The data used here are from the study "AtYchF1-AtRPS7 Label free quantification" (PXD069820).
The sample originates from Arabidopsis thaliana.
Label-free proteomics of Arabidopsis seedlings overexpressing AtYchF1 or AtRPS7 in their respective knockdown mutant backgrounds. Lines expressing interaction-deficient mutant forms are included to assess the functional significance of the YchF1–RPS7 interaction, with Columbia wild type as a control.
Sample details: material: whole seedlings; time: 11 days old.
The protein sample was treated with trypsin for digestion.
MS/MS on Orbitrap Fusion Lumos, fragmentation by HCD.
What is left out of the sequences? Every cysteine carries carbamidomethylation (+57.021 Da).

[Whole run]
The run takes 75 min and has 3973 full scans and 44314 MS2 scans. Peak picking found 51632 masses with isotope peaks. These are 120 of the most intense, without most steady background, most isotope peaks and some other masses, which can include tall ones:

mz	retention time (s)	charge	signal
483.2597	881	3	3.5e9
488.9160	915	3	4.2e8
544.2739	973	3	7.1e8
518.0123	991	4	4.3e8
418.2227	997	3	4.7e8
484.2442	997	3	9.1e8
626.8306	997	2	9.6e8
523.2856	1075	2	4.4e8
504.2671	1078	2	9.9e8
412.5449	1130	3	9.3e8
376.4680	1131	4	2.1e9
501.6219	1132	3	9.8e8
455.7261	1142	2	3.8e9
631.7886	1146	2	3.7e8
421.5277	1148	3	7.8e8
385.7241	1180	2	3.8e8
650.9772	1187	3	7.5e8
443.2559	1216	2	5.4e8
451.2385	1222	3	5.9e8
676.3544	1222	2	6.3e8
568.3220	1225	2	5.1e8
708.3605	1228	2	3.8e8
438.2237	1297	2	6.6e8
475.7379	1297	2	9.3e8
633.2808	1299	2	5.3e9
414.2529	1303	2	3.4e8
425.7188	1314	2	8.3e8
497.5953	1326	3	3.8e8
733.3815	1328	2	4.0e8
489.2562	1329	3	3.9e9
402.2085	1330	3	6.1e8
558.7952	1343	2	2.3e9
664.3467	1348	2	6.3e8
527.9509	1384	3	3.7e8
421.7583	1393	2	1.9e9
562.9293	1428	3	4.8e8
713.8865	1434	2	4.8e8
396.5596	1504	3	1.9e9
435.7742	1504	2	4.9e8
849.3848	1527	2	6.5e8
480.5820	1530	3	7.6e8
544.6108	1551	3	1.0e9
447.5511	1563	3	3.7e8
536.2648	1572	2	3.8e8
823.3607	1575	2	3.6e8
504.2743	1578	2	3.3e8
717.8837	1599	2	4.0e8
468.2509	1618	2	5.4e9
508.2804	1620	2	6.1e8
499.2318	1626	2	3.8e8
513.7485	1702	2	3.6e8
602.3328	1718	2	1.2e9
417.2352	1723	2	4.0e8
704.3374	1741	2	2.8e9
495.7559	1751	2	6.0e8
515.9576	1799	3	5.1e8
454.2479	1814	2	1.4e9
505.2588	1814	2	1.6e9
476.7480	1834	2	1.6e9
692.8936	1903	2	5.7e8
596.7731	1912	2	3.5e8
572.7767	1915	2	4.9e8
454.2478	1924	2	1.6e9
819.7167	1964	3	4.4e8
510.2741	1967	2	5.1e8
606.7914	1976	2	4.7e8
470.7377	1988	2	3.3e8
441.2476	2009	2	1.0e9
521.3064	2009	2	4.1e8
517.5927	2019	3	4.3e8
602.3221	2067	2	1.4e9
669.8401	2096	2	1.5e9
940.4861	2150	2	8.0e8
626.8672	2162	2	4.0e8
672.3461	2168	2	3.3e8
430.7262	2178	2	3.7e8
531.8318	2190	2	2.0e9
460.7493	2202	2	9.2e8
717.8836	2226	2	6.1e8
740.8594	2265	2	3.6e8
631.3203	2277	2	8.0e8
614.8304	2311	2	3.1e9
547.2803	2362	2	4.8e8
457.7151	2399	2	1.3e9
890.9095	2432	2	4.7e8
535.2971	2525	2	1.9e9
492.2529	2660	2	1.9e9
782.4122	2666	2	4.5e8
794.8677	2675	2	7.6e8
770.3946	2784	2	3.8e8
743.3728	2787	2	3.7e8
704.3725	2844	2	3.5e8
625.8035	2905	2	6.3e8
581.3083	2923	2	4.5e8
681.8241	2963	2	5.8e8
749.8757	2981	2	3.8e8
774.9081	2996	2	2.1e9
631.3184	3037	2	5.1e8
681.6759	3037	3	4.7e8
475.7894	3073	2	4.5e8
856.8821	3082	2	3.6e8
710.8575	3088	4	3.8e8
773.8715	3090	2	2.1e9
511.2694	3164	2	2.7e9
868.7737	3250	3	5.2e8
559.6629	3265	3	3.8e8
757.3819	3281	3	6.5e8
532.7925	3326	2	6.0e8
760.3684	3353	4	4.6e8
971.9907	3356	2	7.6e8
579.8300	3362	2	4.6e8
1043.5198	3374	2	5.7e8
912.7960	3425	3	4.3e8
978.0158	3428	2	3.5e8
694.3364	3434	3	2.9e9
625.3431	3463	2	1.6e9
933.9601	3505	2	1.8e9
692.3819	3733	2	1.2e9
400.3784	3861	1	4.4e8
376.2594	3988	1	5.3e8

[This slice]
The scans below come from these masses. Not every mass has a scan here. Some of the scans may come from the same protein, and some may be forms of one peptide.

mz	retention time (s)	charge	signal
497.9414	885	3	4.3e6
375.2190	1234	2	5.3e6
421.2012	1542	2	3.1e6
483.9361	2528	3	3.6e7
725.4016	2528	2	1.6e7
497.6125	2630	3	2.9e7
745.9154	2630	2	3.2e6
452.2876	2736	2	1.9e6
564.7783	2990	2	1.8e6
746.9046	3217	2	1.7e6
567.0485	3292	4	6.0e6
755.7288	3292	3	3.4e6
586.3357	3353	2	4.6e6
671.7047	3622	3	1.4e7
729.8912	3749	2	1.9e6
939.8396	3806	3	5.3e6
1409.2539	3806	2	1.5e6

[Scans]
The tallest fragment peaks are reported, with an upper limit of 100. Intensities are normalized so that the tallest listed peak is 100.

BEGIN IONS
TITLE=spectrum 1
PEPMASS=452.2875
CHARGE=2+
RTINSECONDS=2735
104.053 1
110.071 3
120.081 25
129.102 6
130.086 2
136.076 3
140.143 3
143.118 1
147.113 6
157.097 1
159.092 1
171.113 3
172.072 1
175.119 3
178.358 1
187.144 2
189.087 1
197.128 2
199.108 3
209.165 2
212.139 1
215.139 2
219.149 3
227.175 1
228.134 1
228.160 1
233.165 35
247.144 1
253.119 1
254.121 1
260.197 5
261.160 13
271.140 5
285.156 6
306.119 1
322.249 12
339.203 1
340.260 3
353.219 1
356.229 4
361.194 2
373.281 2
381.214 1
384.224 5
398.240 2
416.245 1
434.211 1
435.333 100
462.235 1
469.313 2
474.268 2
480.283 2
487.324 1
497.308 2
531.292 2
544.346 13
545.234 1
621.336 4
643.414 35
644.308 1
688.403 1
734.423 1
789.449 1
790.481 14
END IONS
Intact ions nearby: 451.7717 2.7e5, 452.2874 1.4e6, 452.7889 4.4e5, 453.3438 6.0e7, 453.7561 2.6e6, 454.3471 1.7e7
Peaks accounted for:
a2	233.165
y6	643.414
F immonium	120.081
y7	790.481
y5	544.346
b2	261.160
y1-H2O	129.102
y1	147.113
int. GNL	285.156
int. VGN	271.140
int. VGNL	384.224
y2	260.197
int. FV-CO	219.149
int. GNLL	398.240
y1-NH3	130.086
y4-H2O	469.313
y3	373.281
b5	531.292
int. NL	228.134
int. LL	227.175
int. VG	157.097
y4	487.324
int. GN	172.072
int. FV	247.144
First choice: LFVGNLLK, secure

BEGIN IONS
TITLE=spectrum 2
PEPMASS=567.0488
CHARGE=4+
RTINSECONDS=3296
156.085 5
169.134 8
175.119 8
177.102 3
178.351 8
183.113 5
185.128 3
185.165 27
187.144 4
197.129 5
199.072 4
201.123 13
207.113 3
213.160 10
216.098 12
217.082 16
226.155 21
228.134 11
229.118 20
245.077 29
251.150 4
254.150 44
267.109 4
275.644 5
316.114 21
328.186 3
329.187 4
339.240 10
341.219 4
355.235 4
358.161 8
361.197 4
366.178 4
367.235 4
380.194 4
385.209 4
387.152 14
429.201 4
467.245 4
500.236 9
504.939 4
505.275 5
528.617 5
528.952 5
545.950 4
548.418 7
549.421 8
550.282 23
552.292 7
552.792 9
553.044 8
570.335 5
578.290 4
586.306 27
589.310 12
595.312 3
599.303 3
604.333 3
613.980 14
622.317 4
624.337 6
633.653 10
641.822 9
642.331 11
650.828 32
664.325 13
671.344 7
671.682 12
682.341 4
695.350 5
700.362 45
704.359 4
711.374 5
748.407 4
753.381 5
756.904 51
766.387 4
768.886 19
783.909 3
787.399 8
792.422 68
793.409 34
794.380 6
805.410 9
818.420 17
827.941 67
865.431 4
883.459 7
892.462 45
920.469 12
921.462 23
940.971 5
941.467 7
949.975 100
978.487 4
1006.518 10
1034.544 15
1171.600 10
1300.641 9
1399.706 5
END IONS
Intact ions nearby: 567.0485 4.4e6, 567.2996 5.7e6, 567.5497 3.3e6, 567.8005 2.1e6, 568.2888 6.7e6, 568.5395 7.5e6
Peaks accounted for:
y16(2+)	949.975
y13(2+)	792.422
y14(2+)	827.941
y12(2+)	756.904
y15(2+)	892.462
y11(2+)	700.362
b3	254.150
y10(2+)	650.828
int. DE	245.077
int. VI-CO	185.165
y9(2+)	586.306
y4	550.282
y7	921.462
int. DEA	316.114
a3	226.155
int. ID	229.118
int. DE-CO	217.082
y8	1034.544
int. DEAA	387.152
int. ID-CO	201.123
y5	664.325
y17(3+) 13C	671.682
int. VI	213.160
y9	1171.600
y16(3+)	633.653
a4	339.240
y17(2+)	1006.518
y19(4+)	552.792
y10-H2O(2+)	641.822
y10	1300.641
int. IDE	358.161
y19(4+) 13C	553.044
y1	175.119
int. PV-CO	169.134
y17(3+)	671.344
y16-NH3(2+)	941.467
y15-H2O(2+)	883.459
y14(3+)	552.292
y13(3+) 13C	528.952
y4(2+)	275.644
y16-H2O(2+)	940.971
int. PV	197.129
y12(3+) 13C	505.275
b8	753.381
y11	1399.706
y13(3+)	528.617
b4	367.235
int. VEH	366.178
b7	682.341
y11(3+)	467.245
int. AALV	355.235
int. IDEA	429.201
int. EH	267.109
int. EHL	380.194
int. HL	251.150
int. EAAL	385.209
y12(3+)	504.939
int. VID	328.186
y15(3+)	595.312
int. AL	185.128
y13-NH3(2+)	783.909
First choice: GPVIDEAALVEHLKENPMFR, secure

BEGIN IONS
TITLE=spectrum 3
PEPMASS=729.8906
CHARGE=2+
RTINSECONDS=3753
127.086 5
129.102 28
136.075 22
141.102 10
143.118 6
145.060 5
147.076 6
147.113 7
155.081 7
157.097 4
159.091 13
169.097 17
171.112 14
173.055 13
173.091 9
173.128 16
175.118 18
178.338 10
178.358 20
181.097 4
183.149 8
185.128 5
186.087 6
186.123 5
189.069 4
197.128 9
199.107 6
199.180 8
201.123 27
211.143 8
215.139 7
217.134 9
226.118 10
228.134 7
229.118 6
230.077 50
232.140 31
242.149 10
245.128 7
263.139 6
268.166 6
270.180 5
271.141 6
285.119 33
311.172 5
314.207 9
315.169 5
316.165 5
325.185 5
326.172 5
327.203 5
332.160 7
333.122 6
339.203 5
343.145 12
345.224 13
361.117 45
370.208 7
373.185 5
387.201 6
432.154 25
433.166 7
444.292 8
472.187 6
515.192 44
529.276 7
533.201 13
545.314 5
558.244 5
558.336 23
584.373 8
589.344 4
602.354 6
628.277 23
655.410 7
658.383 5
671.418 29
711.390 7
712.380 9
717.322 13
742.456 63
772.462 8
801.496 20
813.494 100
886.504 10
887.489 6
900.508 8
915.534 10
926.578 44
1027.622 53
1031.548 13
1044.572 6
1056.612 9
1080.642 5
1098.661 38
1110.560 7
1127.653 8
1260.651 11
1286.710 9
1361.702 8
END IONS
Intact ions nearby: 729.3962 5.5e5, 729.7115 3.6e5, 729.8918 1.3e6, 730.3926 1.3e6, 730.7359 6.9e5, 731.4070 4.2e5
Peaks accounted for:
y8	813.494
y7	742.456
y10	1027.622
b2	230.077
b3	361.117
y9	926.578
b5-H2O	515.192
y11	1098.661
y2	232.140
y6	671.418
b4	432.154
b6-H2O	628.277
y5	558.336
y1	175.118
int. LG	171.112
b1	173.055
y3	345.224
b5	533.201
b7	717.322
int. TL-H2O	197.128
int. AT	173.091
y4	444.292
int. LN	228.134
int. TL	215.139
int. AALN	370.208
int. AT-H2O	155.081
int. LG-CO	143.118
a3	333.122
y11-H2O	1080.642
int. LA	185.128
int. VLG	270.180
int. LNV	327.203
a1	145.060
int. GM	189.069
First choice: [Carbamyl]-EGMATLAALNVLGR, probable

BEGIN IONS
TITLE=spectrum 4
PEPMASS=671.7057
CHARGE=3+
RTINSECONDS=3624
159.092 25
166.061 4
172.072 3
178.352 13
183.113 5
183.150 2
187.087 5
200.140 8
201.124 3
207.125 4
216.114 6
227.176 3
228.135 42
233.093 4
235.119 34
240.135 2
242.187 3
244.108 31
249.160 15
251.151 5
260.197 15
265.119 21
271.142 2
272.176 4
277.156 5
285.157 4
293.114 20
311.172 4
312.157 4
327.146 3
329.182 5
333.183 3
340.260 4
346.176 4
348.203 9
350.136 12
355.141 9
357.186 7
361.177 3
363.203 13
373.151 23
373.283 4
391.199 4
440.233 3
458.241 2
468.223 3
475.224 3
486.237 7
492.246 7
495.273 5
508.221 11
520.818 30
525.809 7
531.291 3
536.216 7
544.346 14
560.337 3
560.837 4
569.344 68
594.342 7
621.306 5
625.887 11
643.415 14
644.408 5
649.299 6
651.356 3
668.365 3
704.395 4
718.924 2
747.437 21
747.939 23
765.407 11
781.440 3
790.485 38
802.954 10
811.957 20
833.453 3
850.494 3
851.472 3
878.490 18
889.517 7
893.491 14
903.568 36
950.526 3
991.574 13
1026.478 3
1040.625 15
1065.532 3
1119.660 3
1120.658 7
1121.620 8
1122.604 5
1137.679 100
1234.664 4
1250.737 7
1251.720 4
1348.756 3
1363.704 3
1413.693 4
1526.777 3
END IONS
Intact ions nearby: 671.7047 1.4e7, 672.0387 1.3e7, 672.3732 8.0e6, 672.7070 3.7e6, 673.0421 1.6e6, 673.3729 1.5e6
Compared with scan 1, the neutral mass is about 1109.53 Da heavier. The peaks in common include scan 1's y2, y3, y5, y6 and y7.
Peaks accounted for:
y10	1137.679
y10(2+)	569.344
b3	228.135
y7	790.485
y8	903.568
int. PH	235.119
int. GW	244.108
y9(2+)	520.818
W immonium	159.092
int. EGW	373.151
y13(2+) 13C	747.939
y13(2+)	747.437
int. YE-CO	265.119
int. YE	293.114
y14(2+)	811.957
y2	260.197
int. LY-CO	249.160
y9	1040.625
y5	544.346
y6	643.415
y15(2+)	893.491
a4	363.203
int. YEG	350.136
y11(2+)	625.887
y14-H2O(2+)	802.954
int. EGW-H2O	355.141
int. LPH	348.203
a3	200.140
int. PHLFV	594.342
int. EGWL	486.237
int. YEGW	536.216
y10-NH3	1120.658
int. GW-CO	216.114
int. LY	277.156
int. PHLF	495.273
int. HL	251.151
int. PH-CO	207.125
int. GNL	285.157
b4	391.199
y3	373.283
int. LL	227.176
b14	1526.777
int. GN	172.072
y2-H2O	242.187
int. VGN	271.142
y12(2+)	718.924
First choice: GGLYEGWLPHLFVGNLLK, secure

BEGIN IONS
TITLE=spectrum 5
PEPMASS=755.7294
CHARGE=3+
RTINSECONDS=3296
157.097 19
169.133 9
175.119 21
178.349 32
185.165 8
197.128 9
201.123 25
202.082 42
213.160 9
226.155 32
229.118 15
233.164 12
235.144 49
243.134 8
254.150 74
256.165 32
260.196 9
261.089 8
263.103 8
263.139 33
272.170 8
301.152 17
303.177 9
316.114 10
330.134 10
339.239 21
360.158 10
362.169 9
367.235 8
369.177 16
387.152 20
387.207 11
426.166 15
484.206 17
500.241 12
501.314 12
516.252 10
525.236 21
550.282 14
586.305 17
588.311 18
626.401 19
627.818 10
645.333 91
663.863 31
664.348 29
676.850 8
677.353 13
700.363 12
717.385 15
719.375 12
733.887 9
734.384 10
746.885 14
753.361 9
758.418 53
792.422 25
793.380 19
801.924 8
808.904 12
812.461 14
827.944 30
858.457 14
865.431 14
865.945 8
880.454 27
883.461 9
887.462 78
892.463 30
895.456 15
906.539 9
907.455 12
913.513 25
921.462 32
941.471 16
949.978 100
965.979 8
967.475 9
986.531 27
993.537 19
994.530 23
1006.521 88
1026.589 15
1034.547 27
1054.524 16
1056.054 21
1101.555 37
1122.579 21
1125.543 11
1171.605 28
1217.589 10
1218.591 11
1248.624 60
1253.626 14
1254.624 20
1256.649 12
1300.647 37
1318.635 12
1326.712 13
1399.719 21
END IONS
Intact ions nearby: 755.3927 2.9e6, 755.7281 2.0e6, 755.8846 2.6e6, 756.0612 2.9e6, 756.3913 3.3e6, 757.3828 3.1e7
Same neutral mass as scan 2, in a different charge state and at about the same time. Recurring here: that scan's y10, y11, y11(2+), y13(2+), y14(2+), y15(2+), y16(2+) and y17(2+).
Peaks accounted for:
y16(2+)	949.978
y17(2+)	1006.521
b3	254.150
y10	1300.647
y7	921.462
int. AAL	256.165
a3	226.155
b13-H2O(2+)	663.863
y15(2+)	892.463
y14(2+)	827.944
y9	1171.605
y8	1034.547
y13(2+)	792.422
y18(2+)	1056.054
y11	1399.719
y1	175.119
a4	339.239
int. DEAA	387.152
y9(2+)	586.305
y16-NH3(2+)	941.471
b16(2+)	858.457
y4	550.282
b13-H2O	1326.712
y11(2+)	700.363
int. DEA	316.114
y15-H2O(2+)	883.461
b4	367.235
First choice: GPVIDEAALVEHLKENPMFR, secure
Further peaks fit a co-eluting peptide: VYFDVEIGGEVAGR, charge 2, m/z 755.88; its peaks: b2 263.139, y3 303.177, b4 525.236, y6 588.311, y7 645.333, y8 758.418, y9 887.462, y10 986.531, y11 1101.555, y12 1248.624

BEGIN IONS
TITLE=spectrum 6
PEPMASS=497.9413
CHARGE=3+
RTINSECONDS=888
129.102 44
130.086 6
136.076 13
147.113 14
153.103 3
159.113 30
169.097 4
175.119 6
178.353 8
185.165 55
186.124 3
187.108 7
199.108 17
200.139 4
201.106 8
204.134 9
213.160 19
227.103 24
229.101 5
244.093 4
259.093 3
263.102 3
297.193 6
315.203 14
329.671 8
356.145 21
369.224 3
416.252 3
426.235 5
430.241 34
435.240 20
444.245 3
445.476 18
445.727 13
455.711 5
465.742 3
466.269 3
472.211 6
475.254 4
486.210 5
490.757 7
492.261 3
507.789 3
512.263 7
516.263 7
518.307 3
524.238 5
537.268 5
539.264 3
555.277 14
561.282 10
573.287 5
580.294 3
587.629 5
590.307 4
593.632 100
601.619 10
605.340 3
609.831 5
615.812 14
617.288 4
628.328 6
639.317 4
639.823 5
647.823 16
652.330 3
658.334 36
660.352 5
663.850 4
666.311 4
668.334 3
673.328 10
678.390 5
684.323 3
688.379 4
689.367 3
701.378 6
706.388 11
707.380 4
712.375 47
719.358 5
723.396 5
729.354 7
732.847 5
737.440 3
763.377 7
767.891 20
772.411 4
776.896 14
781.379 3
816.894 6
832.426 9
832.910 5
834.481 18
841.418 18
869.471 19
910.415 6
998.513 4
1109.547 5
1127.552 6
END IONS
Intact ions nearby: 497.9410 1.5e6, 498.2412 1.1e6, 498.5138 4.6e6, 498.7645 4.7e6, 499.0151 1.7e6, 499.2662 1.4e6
Peaks accounted for:
y6	658.334
y4	430.241
y8-H2O(2+)	435.240
y8-H2O	869.471
b7	834.481
Y immonium	136.076
b6	706.388
y5	561.282
y6(2+)	329.671
y1	175.119
a6	678.390
b6-H2O	688.379
b5	605.340
b8(2+)	466.269
y8(2+)	444.245
b4	518.307
p-NH3(3+)	492.261
b6-NH3	689.367
First choice: YRVVSTKPMPGTR, secure

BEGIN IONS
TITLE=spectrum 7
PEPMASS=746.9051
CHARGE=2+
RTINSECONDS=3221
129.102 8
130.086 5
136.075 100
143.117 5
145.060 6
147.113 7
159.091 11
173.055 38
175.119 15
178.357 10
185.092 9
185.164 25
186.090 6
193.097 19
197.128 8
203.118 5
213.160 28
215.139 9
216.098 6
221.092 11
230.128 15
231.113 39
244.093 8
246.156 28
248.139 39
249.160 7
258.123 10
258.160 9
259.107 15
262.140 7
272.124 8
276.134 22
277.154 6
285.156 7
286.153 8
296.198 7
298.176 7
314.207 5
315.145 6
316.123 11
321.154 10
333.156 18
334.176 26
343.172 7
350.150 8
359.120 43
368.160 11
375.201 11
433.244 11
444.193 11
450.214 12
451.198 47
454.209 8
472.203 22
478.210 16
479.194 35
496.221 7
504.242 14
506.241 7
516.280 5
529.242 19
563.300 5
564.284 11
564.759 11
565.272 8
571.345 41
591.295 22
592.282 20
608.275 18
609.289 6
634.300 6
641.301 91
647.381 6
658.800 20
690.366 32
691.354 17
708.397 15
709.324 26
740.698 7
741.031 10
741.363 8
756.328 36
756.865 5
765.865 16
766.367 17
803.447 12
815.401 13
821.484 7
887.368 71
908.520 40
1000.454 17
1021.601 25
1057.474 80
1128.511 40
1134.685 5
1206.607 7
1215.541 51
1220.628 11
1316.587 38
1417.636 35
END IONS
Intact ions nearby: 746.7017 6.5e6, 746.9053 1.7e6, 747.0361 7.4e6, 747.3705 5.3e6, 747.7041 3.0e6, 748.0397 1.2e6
Peaks accounted for:
b3	359.120
y5	571.345
y8	908.520
b1	173.055
y9	1021.601
b4	472.203
y6	708.397
y1-H2O	129.102
b2	244.093
y2	262.140
y1	147.113
y7	821.484
a1	145.060
a2	216.098
y1-NH3	130.086
y10	1134.685
First choice: [Carbamyl]-EADLISLHPVLDK, uncertain

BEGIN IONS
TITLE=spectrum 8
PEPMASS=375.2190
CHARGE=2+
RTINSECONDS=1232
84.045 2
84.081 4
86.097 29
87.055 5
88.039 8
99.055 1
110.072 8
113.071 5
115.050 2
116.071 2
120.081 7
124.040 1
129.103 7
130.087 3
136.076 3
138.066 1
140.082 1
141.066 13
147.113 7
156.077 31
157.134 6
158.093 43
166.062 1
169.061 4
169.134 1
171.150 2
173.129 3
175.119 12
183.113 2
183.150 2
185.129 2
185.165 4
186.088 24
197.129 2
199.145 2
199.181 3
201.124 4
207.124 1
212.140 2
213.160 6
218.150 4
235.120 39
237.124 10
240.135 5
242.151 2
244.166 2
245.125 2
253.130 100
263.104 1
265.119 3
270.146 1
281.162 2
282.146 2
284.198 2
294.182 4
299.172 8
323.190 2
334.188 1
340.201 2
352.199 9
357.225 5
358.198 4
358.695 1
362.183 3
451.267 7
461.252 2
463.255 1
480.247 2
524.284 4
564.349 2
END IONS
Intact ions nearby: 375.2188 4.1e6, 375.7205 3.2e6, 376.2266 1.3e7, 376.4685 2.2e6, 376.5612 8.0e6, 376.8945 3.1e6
Peaks accounted for:
y2	253.130
a2	158.093
y2-H2O	235.120
y1	156.077
L/I immonium	86.097
b2	186.088
y3	352.199
H immonium	110.072
b3	299.172
y4	451.267
int. AI-CO	157.134
int. IV	213.160
a1	87.055
int. IV-CO	185.165
b2-NH3	169.061
int. AI	185.129
b3-NH3	282.146
int. VP	197.129
int. VV	199.145
b3-H2O	281.162
y5	564.349
int. VV-CO	171.150
int. AIV	284.198
y3-H2O	334.188
y1-H2O	138.066
int. VP-CO	169.134
First choice: NAIVVPH, secure

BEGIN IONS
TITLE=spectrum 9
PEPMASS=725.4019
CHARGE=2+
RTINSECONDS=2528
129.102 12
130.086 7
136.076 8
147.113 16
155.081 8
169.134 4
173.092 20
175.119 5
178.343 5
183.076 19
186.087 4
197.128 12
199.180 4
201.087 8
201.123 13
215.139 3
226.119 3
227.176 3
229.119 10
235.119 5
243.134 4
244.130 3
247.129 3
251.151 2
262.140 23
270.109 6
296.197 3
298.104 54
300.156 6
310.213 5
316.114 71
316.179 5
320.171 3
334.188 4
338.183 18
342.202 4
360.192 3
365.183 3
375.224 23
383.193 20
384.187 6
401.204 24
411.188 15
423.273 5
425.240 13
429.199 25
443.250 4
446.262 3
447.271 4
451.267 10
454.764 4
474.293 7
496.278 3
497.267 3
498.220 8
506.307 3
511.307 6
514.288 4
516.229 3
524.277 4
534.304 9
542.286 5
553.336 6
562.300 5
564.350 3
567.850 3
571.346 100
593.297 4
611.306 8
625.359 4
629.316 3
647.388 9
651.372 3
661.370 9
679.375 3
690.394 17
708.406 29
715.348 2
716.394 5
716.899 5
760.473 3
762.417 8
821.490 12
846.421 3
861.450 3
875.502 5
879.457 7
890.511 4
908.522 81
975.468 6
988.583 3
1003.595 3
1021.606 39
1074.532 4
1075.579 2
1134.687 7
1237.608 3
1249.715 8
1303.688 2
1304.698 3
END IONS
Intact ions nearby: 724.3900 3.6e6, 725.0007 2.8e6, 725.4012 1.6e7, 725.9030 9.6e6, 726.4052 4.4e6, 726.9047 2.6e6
Peaks accounted for:
y5	571.346
y8	908.522
b3	316.114
b3-H2O	298.104
y9	1021.606
y6	708.406
b4	429.199
a4	401.204
y2	262.140
y3	375.224
a2	173.092
b2-H2O	183.076
int. SLH	338.183
y6-H2O	690.394
y1	147.113
b4-H2O	411.188
int. IS	201.123
int. PVLD	425.240
y1-H2O	129.102
y7	821.490
int. PV	197.128
int. DL	229.119
int. ISLH	451.267
b6-H2O	611.306
y11	1249.715
b2	201.087
y1-NH3	130.086
y4	474.293
b8	879.457
y10	1134.687
int. ADL	300.156
y5-H2O	553.336
y9(2+)	511.307
int. HP	235.119
p-H2O(2+) 13C	716.899
int. PVL	310.213
p-H2O(2+)	716.394
b5	542.286
y8(2+)	454.764
a5	514.288
y11(2+)	625.359
int. HPV	334.188
int. LI-CO	199.180
int. LHPV	447.271
b5-H2O	524.277
int. PV-CO	169.134
y8-H2O	890.511
int. DLI	342.202
b6	629.316
y10(2+)	567.850
y2-H2O	244.130
int. SLH-H2O	320.171
b8-H2O	861.450
y9-H2O	1003.595
int. LI	227.176
b12 13C	1304.698
b12	1303.688
b10	1075.579
int. LH	251.151
First choice: EADLISLHPVLDK, secure
Further peaks fit a co-eluting peptide: ITYVEDVADGLEK, charge 2, m/z 726.37; its peaks: b2 215.139, y4 446.262, y8 846.421, y9 975.468, y10 1074.532

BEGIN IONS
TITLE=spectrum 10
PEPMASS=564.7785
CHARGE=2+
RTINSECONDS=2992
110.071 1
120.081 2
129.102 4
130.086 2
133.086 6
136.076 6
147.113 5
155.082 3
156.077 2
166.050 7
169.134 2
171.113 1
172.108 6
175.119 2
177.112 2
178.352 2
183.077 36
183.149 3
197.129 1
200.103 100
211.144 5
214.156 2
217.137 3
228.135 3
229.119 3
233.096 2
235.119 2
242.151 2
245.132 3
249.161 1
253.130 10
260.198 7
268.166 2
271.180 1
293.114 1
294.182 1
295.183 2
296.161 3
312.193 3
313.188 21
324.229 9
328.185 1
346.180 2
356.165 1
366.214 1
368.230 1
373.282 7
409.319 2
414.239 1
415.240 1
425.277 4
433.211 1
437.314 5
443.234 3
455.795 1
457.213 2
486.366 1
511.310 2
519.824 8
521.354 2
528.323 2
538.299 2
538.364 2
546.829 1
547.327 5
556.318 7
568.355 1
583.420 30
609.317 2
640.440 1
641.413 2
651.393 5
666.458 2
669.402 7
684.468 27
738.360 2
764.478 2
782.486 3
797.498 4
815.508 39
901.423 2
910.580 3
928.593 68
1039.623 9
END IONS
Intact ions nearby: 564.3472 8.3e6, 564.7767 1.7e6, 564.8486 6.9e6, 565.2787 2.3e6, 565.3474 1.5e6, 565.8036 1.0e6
Relative to scan 4, this peptide measures about 884.55 Da lighter. Recurring here: that scan's b3. Shifted by that mass: scan 4's y9 to 156.077 (y1 here), y10 to 253.130 (y2 here).
Peaks accounted for:
y2	253.130
Y immonium	136.076
b3	228.135
y2-H2O	235.119
y6	738.360
y5	609.317
y1	156.077
y7	901.423
y3	366.214
H immonium	110.071
First choice: GGLYEGWLPH, favoured

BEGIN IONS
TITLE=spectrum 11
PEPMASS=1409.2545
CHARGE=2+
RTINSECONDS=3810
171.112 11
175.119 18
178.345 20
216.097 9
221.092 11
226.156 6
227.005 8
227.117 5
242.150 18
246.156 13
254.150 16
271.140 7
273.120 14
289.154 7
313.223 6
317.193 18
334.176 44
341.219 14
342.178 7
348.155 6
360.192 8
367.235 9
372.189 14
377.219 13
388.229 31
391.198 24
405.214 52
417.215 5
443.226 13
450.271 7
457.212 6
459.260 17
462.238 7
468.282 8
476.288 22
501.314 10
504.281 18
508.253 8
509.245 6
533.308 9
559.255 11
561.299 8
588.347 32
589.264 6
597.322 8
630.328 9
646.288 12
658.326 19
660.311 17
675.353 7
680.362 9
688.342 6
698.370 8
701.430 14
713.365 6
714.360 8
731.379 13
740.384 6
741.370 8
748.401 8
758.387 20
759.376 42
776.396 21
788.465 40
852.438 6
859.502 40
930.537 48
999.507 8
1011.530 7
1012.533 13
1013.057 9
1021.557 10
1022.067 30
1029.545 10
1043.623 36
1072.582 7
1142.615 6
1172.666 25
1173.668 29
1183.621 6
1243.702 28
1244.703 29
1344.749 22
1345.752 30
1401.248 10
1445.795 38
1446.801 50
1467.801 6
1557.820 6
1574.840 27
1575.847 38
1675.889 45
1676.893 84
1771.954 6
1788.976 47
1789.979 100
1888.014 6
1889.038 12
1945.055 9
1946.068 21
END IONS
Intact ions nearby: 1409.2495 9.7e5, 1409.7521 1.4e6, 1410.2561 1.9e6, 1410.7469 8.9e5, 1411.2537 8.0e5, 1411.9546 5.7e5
Peaks accounted for:
y17 13C	1676.893
b4	405.214
y15 13C	1446.801
y10	930.537
y18	1788.976
y17	1675.889
b3	334.176
b8-NH3	759.376
y9	859.502
y8	788.465
y16 13C	1575.847
y15	1445.795
y11	1043.623
y6	588.347
y4	388.229
y14 13C	1345.752
y13 13C	1244.703
y12 13C	1173.668
y13	1243.702
y16	1574.840
y12	1172.666
a5	476.288
y14	1344.749
b8	776.396
b8-H2O	758.387
b7-NH3	658.326
y1	175.119
y3	317.193
int. GIA	242.150
b5	504.281
int. PGV	254.150
int. GNT	273.120
int. VGNT	372.189
int. GIAV	341.219
y7	701.430
y2	246.156
a4	377.219
b2	221.092
int. GI	171.112
y21(2+)	1021.557
y5	501.314
b11	1029.545
y21-NH3(2+)	1013.057
int. NT	216.097
a6	533.308
int. PGVL	367.235
y20	1945.055
b6	561.299
a8	748.401
int. PGVLTE	597.322
int. PGVLT	468.282
b7	675.353
int. AVGN	342.178
int. VGN	271.140
b11-H2O	1011.530
y16-NH3	1557.820
y18-NH3	1771.954
b12	1142.615
First choice: YGIAVGNTPGVLTETTAELAASLSLAAAR, secure

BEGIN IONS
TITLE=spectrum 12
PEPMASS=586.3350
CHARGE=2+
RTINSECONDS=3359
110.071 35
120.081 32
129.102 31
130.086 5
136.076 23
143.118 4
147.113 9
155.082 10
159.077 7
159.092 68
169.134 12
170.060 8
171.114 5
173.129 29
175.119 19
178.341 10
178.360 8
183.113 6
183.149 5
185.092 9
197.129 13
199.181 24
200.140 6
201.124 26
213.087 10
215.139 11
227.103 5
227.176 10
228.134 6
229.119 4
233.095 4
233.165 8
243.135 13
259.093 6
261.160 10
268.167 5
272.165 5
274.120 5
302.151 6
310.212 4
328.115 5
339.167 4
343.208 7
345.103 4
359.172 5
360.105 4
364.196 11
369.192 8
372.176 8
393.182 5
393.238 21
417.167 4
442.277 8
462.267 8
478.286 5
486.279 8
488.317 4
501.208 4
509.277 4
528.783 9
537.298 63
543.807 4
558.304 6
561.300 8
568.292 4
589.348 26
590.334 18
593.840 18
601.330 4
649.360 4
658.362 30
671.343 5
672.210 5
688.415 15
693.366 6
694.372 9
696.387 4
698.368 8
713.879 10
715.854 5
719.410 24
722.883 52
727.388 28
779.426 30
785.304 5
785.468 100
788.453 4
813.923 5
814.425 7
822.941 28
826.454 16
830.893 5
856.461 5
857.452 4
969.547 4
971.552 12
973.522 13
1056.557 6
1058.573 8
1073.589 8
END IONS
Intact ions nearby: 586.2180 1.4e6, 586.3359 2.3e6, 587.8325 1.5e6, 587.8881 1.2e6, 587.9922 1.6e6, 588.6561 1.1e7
Peaks accounted for:
y7	785.468
W immonium	159.092
F immonium	120.081
a2	173.129
y5	589.348
b2	201.124
y7(2+)	393.238
y1	175.119
y6	688.415
y8	971.552
y9	1058.573
y8(2+)	486.279
y4	442.277
b3-H2O	369.192
y3	343.208
b2-H2O	183.113
int. VAP	268.167
First choice: ISWPVFVAPR, secure

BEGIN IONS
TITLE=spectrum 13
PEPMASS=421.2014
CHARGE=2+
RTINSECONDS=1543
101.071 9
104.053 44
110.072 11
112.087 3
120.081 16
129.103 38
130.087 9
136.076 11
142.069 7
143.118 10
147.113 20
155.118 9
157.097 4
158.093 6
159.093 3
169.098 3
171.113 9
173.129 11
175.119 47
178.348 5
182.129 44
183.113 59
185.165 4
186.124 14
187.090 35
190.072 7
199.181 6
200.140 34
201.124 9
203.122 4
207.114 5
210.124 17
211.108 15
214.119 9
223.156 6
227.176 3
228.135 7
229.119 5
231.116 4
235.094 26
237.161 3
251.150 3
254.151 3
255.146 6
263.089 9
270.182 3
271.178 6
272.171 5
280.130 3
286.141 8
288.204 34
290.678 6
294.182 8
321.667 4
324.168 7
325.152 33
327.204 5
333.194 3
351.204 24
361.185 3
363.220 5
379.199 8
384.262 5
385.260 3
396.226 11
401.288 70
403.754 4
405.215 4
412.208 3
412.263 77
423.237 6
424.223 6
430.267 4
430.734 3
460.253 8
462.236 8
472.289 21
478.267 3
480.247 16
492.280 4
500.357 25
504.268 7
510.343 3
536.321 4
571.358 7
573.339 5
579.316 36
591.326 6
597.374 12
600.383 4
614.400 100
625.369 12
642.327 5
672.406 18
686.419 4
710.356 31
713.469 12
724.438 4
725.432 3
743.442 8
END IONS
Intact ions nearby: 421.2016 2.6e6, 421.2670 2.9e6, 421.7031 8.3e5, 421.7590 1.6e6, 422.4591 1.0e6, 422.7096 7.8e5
Peaks accounted for:
M immonium	104.053
y1-H2O	129.103
y5	579.316
y6	710.356
a2	235.094
y3	351.204
y1	147.113
y4	480.247
F immonium	120.081
b2	263.089
y1-NH3	130.087
y2	294.182
y4-H2O	462.236
y3-H2O	333.194
First choice: MMVEGFK, secure
Further peaks fit a co-eluting peptide: QVNVLLR, charge 2, m/z 421.27; its peaks: y1 175.119, b2 228.135, y2 288.204, y3 401.288, y4 500.357, y5 614.400, y6 713.469

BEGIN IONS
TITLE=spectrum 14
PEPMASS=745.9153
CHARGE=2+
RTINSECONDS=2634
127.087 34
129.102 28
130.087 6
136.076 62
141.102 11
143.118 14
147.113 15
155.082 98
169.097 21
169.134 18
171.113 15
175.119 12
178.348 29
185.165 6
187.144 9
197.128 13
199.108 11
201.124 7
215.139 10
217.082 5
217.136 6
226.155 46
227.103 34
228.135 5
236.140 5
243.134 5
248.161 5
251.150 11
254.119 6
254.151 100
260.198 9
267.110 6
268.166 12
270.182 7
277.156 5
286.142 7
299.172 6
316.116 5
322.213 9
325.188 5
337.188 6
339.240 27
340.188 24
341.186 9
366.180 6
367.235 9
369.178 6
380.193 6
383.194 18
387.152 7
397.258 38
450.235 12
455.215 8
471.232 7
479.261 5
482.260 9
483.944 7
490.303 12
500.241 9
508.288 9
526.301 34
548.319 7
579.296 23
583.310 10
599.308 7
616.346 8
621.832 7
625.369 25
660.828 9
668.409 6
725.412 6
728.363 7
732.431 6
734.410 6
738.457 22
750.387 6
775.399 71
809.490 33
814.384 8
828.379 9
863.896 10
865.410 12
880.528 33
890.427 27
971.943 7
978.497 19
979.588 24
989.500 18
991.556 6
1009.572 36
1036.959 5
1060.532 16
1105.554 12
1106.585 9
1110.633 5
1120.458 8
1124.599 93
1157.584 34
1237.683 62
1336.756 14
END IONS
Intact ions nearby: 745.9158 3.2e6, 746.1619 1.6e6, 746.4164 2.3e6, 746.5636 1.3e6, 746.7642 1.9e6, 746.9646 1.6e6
Relative to scan 2, the neutral mass is about 774.35 Da lighter. Recurring here: scan 2's b3 and b4. Shifted by that mass: scan 2's y7 to 147.113 (y1 here), y8 to 260.198 (y2 here), y9 to 397.258 (y3 here), y10 to 526.301 (y4 here), y11 to 625.369 (y5 here).
Peaks accounted for:
b3	254.151
b2	155.082
y10	1124.599
y11	1237.683
a3	226.155
y3	397.258
y9	1009.572
a2	127.087
y4	526.301
y8	880.528
y7	809.490
y1-H2O	129.102
a4	339.240
y5	625.369
y6	738.457
int. PV-CO	169.134
y1	147.113
y12	1336.756
int. PV	197.128
int. HL	251.150
y2	260.198
b5	482.260
y10-H2O	1106.585
b4	367.235
y4-H2O	508.288
int. DEAA	387.152
y1-NH3	130.087
int. EH	267.110
y9-H2O	991.556
int. VEH	366.180
int. EHL	380.193
b3-H2O	236.140
int. DEA	316.116
int. LVEH	479.261
First choice: GPVIDEAALVEHLK, secure

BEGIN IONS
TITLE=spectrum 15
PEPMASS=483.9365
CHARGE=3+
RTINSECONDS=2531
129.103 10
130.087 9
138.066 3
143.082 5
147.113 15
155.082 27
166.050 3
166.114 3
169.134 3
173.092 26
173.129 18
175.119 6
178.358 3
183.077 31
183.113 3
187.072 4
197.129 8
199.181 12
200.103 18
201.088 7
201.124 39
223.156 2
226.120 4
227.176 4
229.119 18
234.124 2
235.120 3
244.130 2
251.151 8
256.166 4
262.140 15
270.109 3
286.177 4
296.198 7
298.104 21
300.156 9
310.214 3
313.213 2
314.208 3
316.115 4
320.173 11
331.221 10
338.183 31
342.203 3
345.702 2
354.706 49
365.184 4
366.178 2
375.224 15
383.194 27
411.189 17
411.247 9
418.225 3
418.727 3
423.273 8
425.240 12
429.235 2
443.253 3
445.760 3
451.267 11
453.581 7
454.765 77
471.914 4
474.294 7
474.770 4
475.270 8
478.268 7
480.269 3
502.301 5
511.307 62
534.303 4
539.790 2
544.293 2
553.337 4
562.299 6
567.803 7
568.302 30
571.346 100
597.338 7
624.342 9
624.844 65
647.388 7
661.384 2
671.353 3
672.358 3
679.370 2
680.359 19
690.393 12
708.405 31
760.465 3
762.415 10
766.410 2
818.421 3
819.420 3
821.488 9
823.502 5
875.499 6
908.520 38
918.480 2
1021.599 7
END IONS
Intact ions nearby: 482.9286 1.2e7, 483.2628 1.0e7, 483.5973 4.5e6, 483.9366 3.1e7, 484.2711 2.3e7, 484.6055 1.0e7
Same neutral mass as scan 9, at another charge and at about the same time. Shared peaks include scan 9's y4, y5, y6, y7, y8, y8(2+), y9 and y9(2+).
Peaks accounted for:
y5	571.346
y8(2+)	454.765
y9(2+)	511.307
y6(2+)	354.706
int. IS	201.124
y8	908.520
b2-H2O	183.077
y6	708.405
int. SLH	338.183
a2	173.092
b3-H2O	298.104
int. IS-CO	173.129
int. DL	229.119
b4-H2O	411.189
y1	147.113
y2	262.140
y3	375.224
y6-H2O	690.393
int. LI-CO	199.181
int. PVLD	425.240
int. ISLH	451.267
int. SLH-H2O	320.173
y1-H2O	129.103
y1-NH3	130.087
int. ADL	300.156
y7	821.488
y7(2+)	411.247
int. PV	197.129
int. LH	251.151
b2	201.088
int. LIS-H2O	296.198
y4	474.294
y9	1021.599
y9-H2O(2+)	502.301
y5-H2O	553.337
b3	316.115
int. LI	227.176
int. AD	187.072
y5(2+)	286.177
int. PVL	310.214
int. IS-H2O	183.113
int. LIS	314.208
int. HP	235.120
int. DLI	342.203
int. PV-CO	169.134
y8-H2O(2+)	445.760
int. DLIS	429.235
int. LH-CO	223.156
y2-H2O	244.130
y6-H2O(2+)	345.702
First choice: EADLISLHPVLDK, secure

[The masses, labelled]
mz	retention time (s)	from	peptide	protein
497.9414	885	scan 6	YRVVSTKPMPGTR	HPR
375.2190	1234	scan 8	NAIVVPH	HPR
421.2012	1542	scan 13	MMVEGFK	HPR
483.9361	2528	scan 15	EADLISLHPVLDK	HPR
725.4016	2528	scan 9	EADLISLHPVLDK	HPR
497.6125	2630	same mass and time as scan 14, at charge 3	GPVIDEAALVEHLK	HPR
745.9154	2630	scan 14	GPVIDEAALVEHLK	HPR
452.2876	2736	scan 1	LFVGNLLK	HPR
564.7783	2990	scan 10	GGLYEGWLPH (uncertain)	HPR, if the peptide is right
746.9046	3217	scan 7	[Carbamyl]-EADLISLHPVLDK (only a guess)	HPR, if the peptide is right
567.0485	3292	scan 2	GPVIDEAALVEHLKENPMFR	HPR
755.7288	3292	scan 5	GPVIDEAALVEHLKENPMFR	HPR
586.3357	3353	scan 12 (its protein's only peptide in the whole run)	ISWPVFVAPR	FLS5 (rests on one peptide)
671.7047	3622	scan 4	GGLYEGWLPHLFVGNLLK	HPR
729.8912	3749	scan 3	[Carbamyl]-EGMATLAALNVLGR	HPR
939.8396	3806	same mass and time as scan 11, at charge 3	YGIAVGNTPGVLTETTAELAASLSLAAAR	HPR
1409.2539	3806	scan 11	YGIAVGNTPGVLTETTAELAASLSLAAAR	HPR

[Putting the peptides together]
- Scans 1, 2, 3, 4, 5, 6, 8, 9, 11, 13, 14 and 15: 10 peptides of Glycerate dehydrogenase HPR, peroxisomal (HPR, Q9C9W5). These scans cover residues 16-28, 108-136, 147-164, 183-189, 236-248, 274-293, 314-320 and 330-343 of its 386 residues. Scans 7 and 10 may belong here too.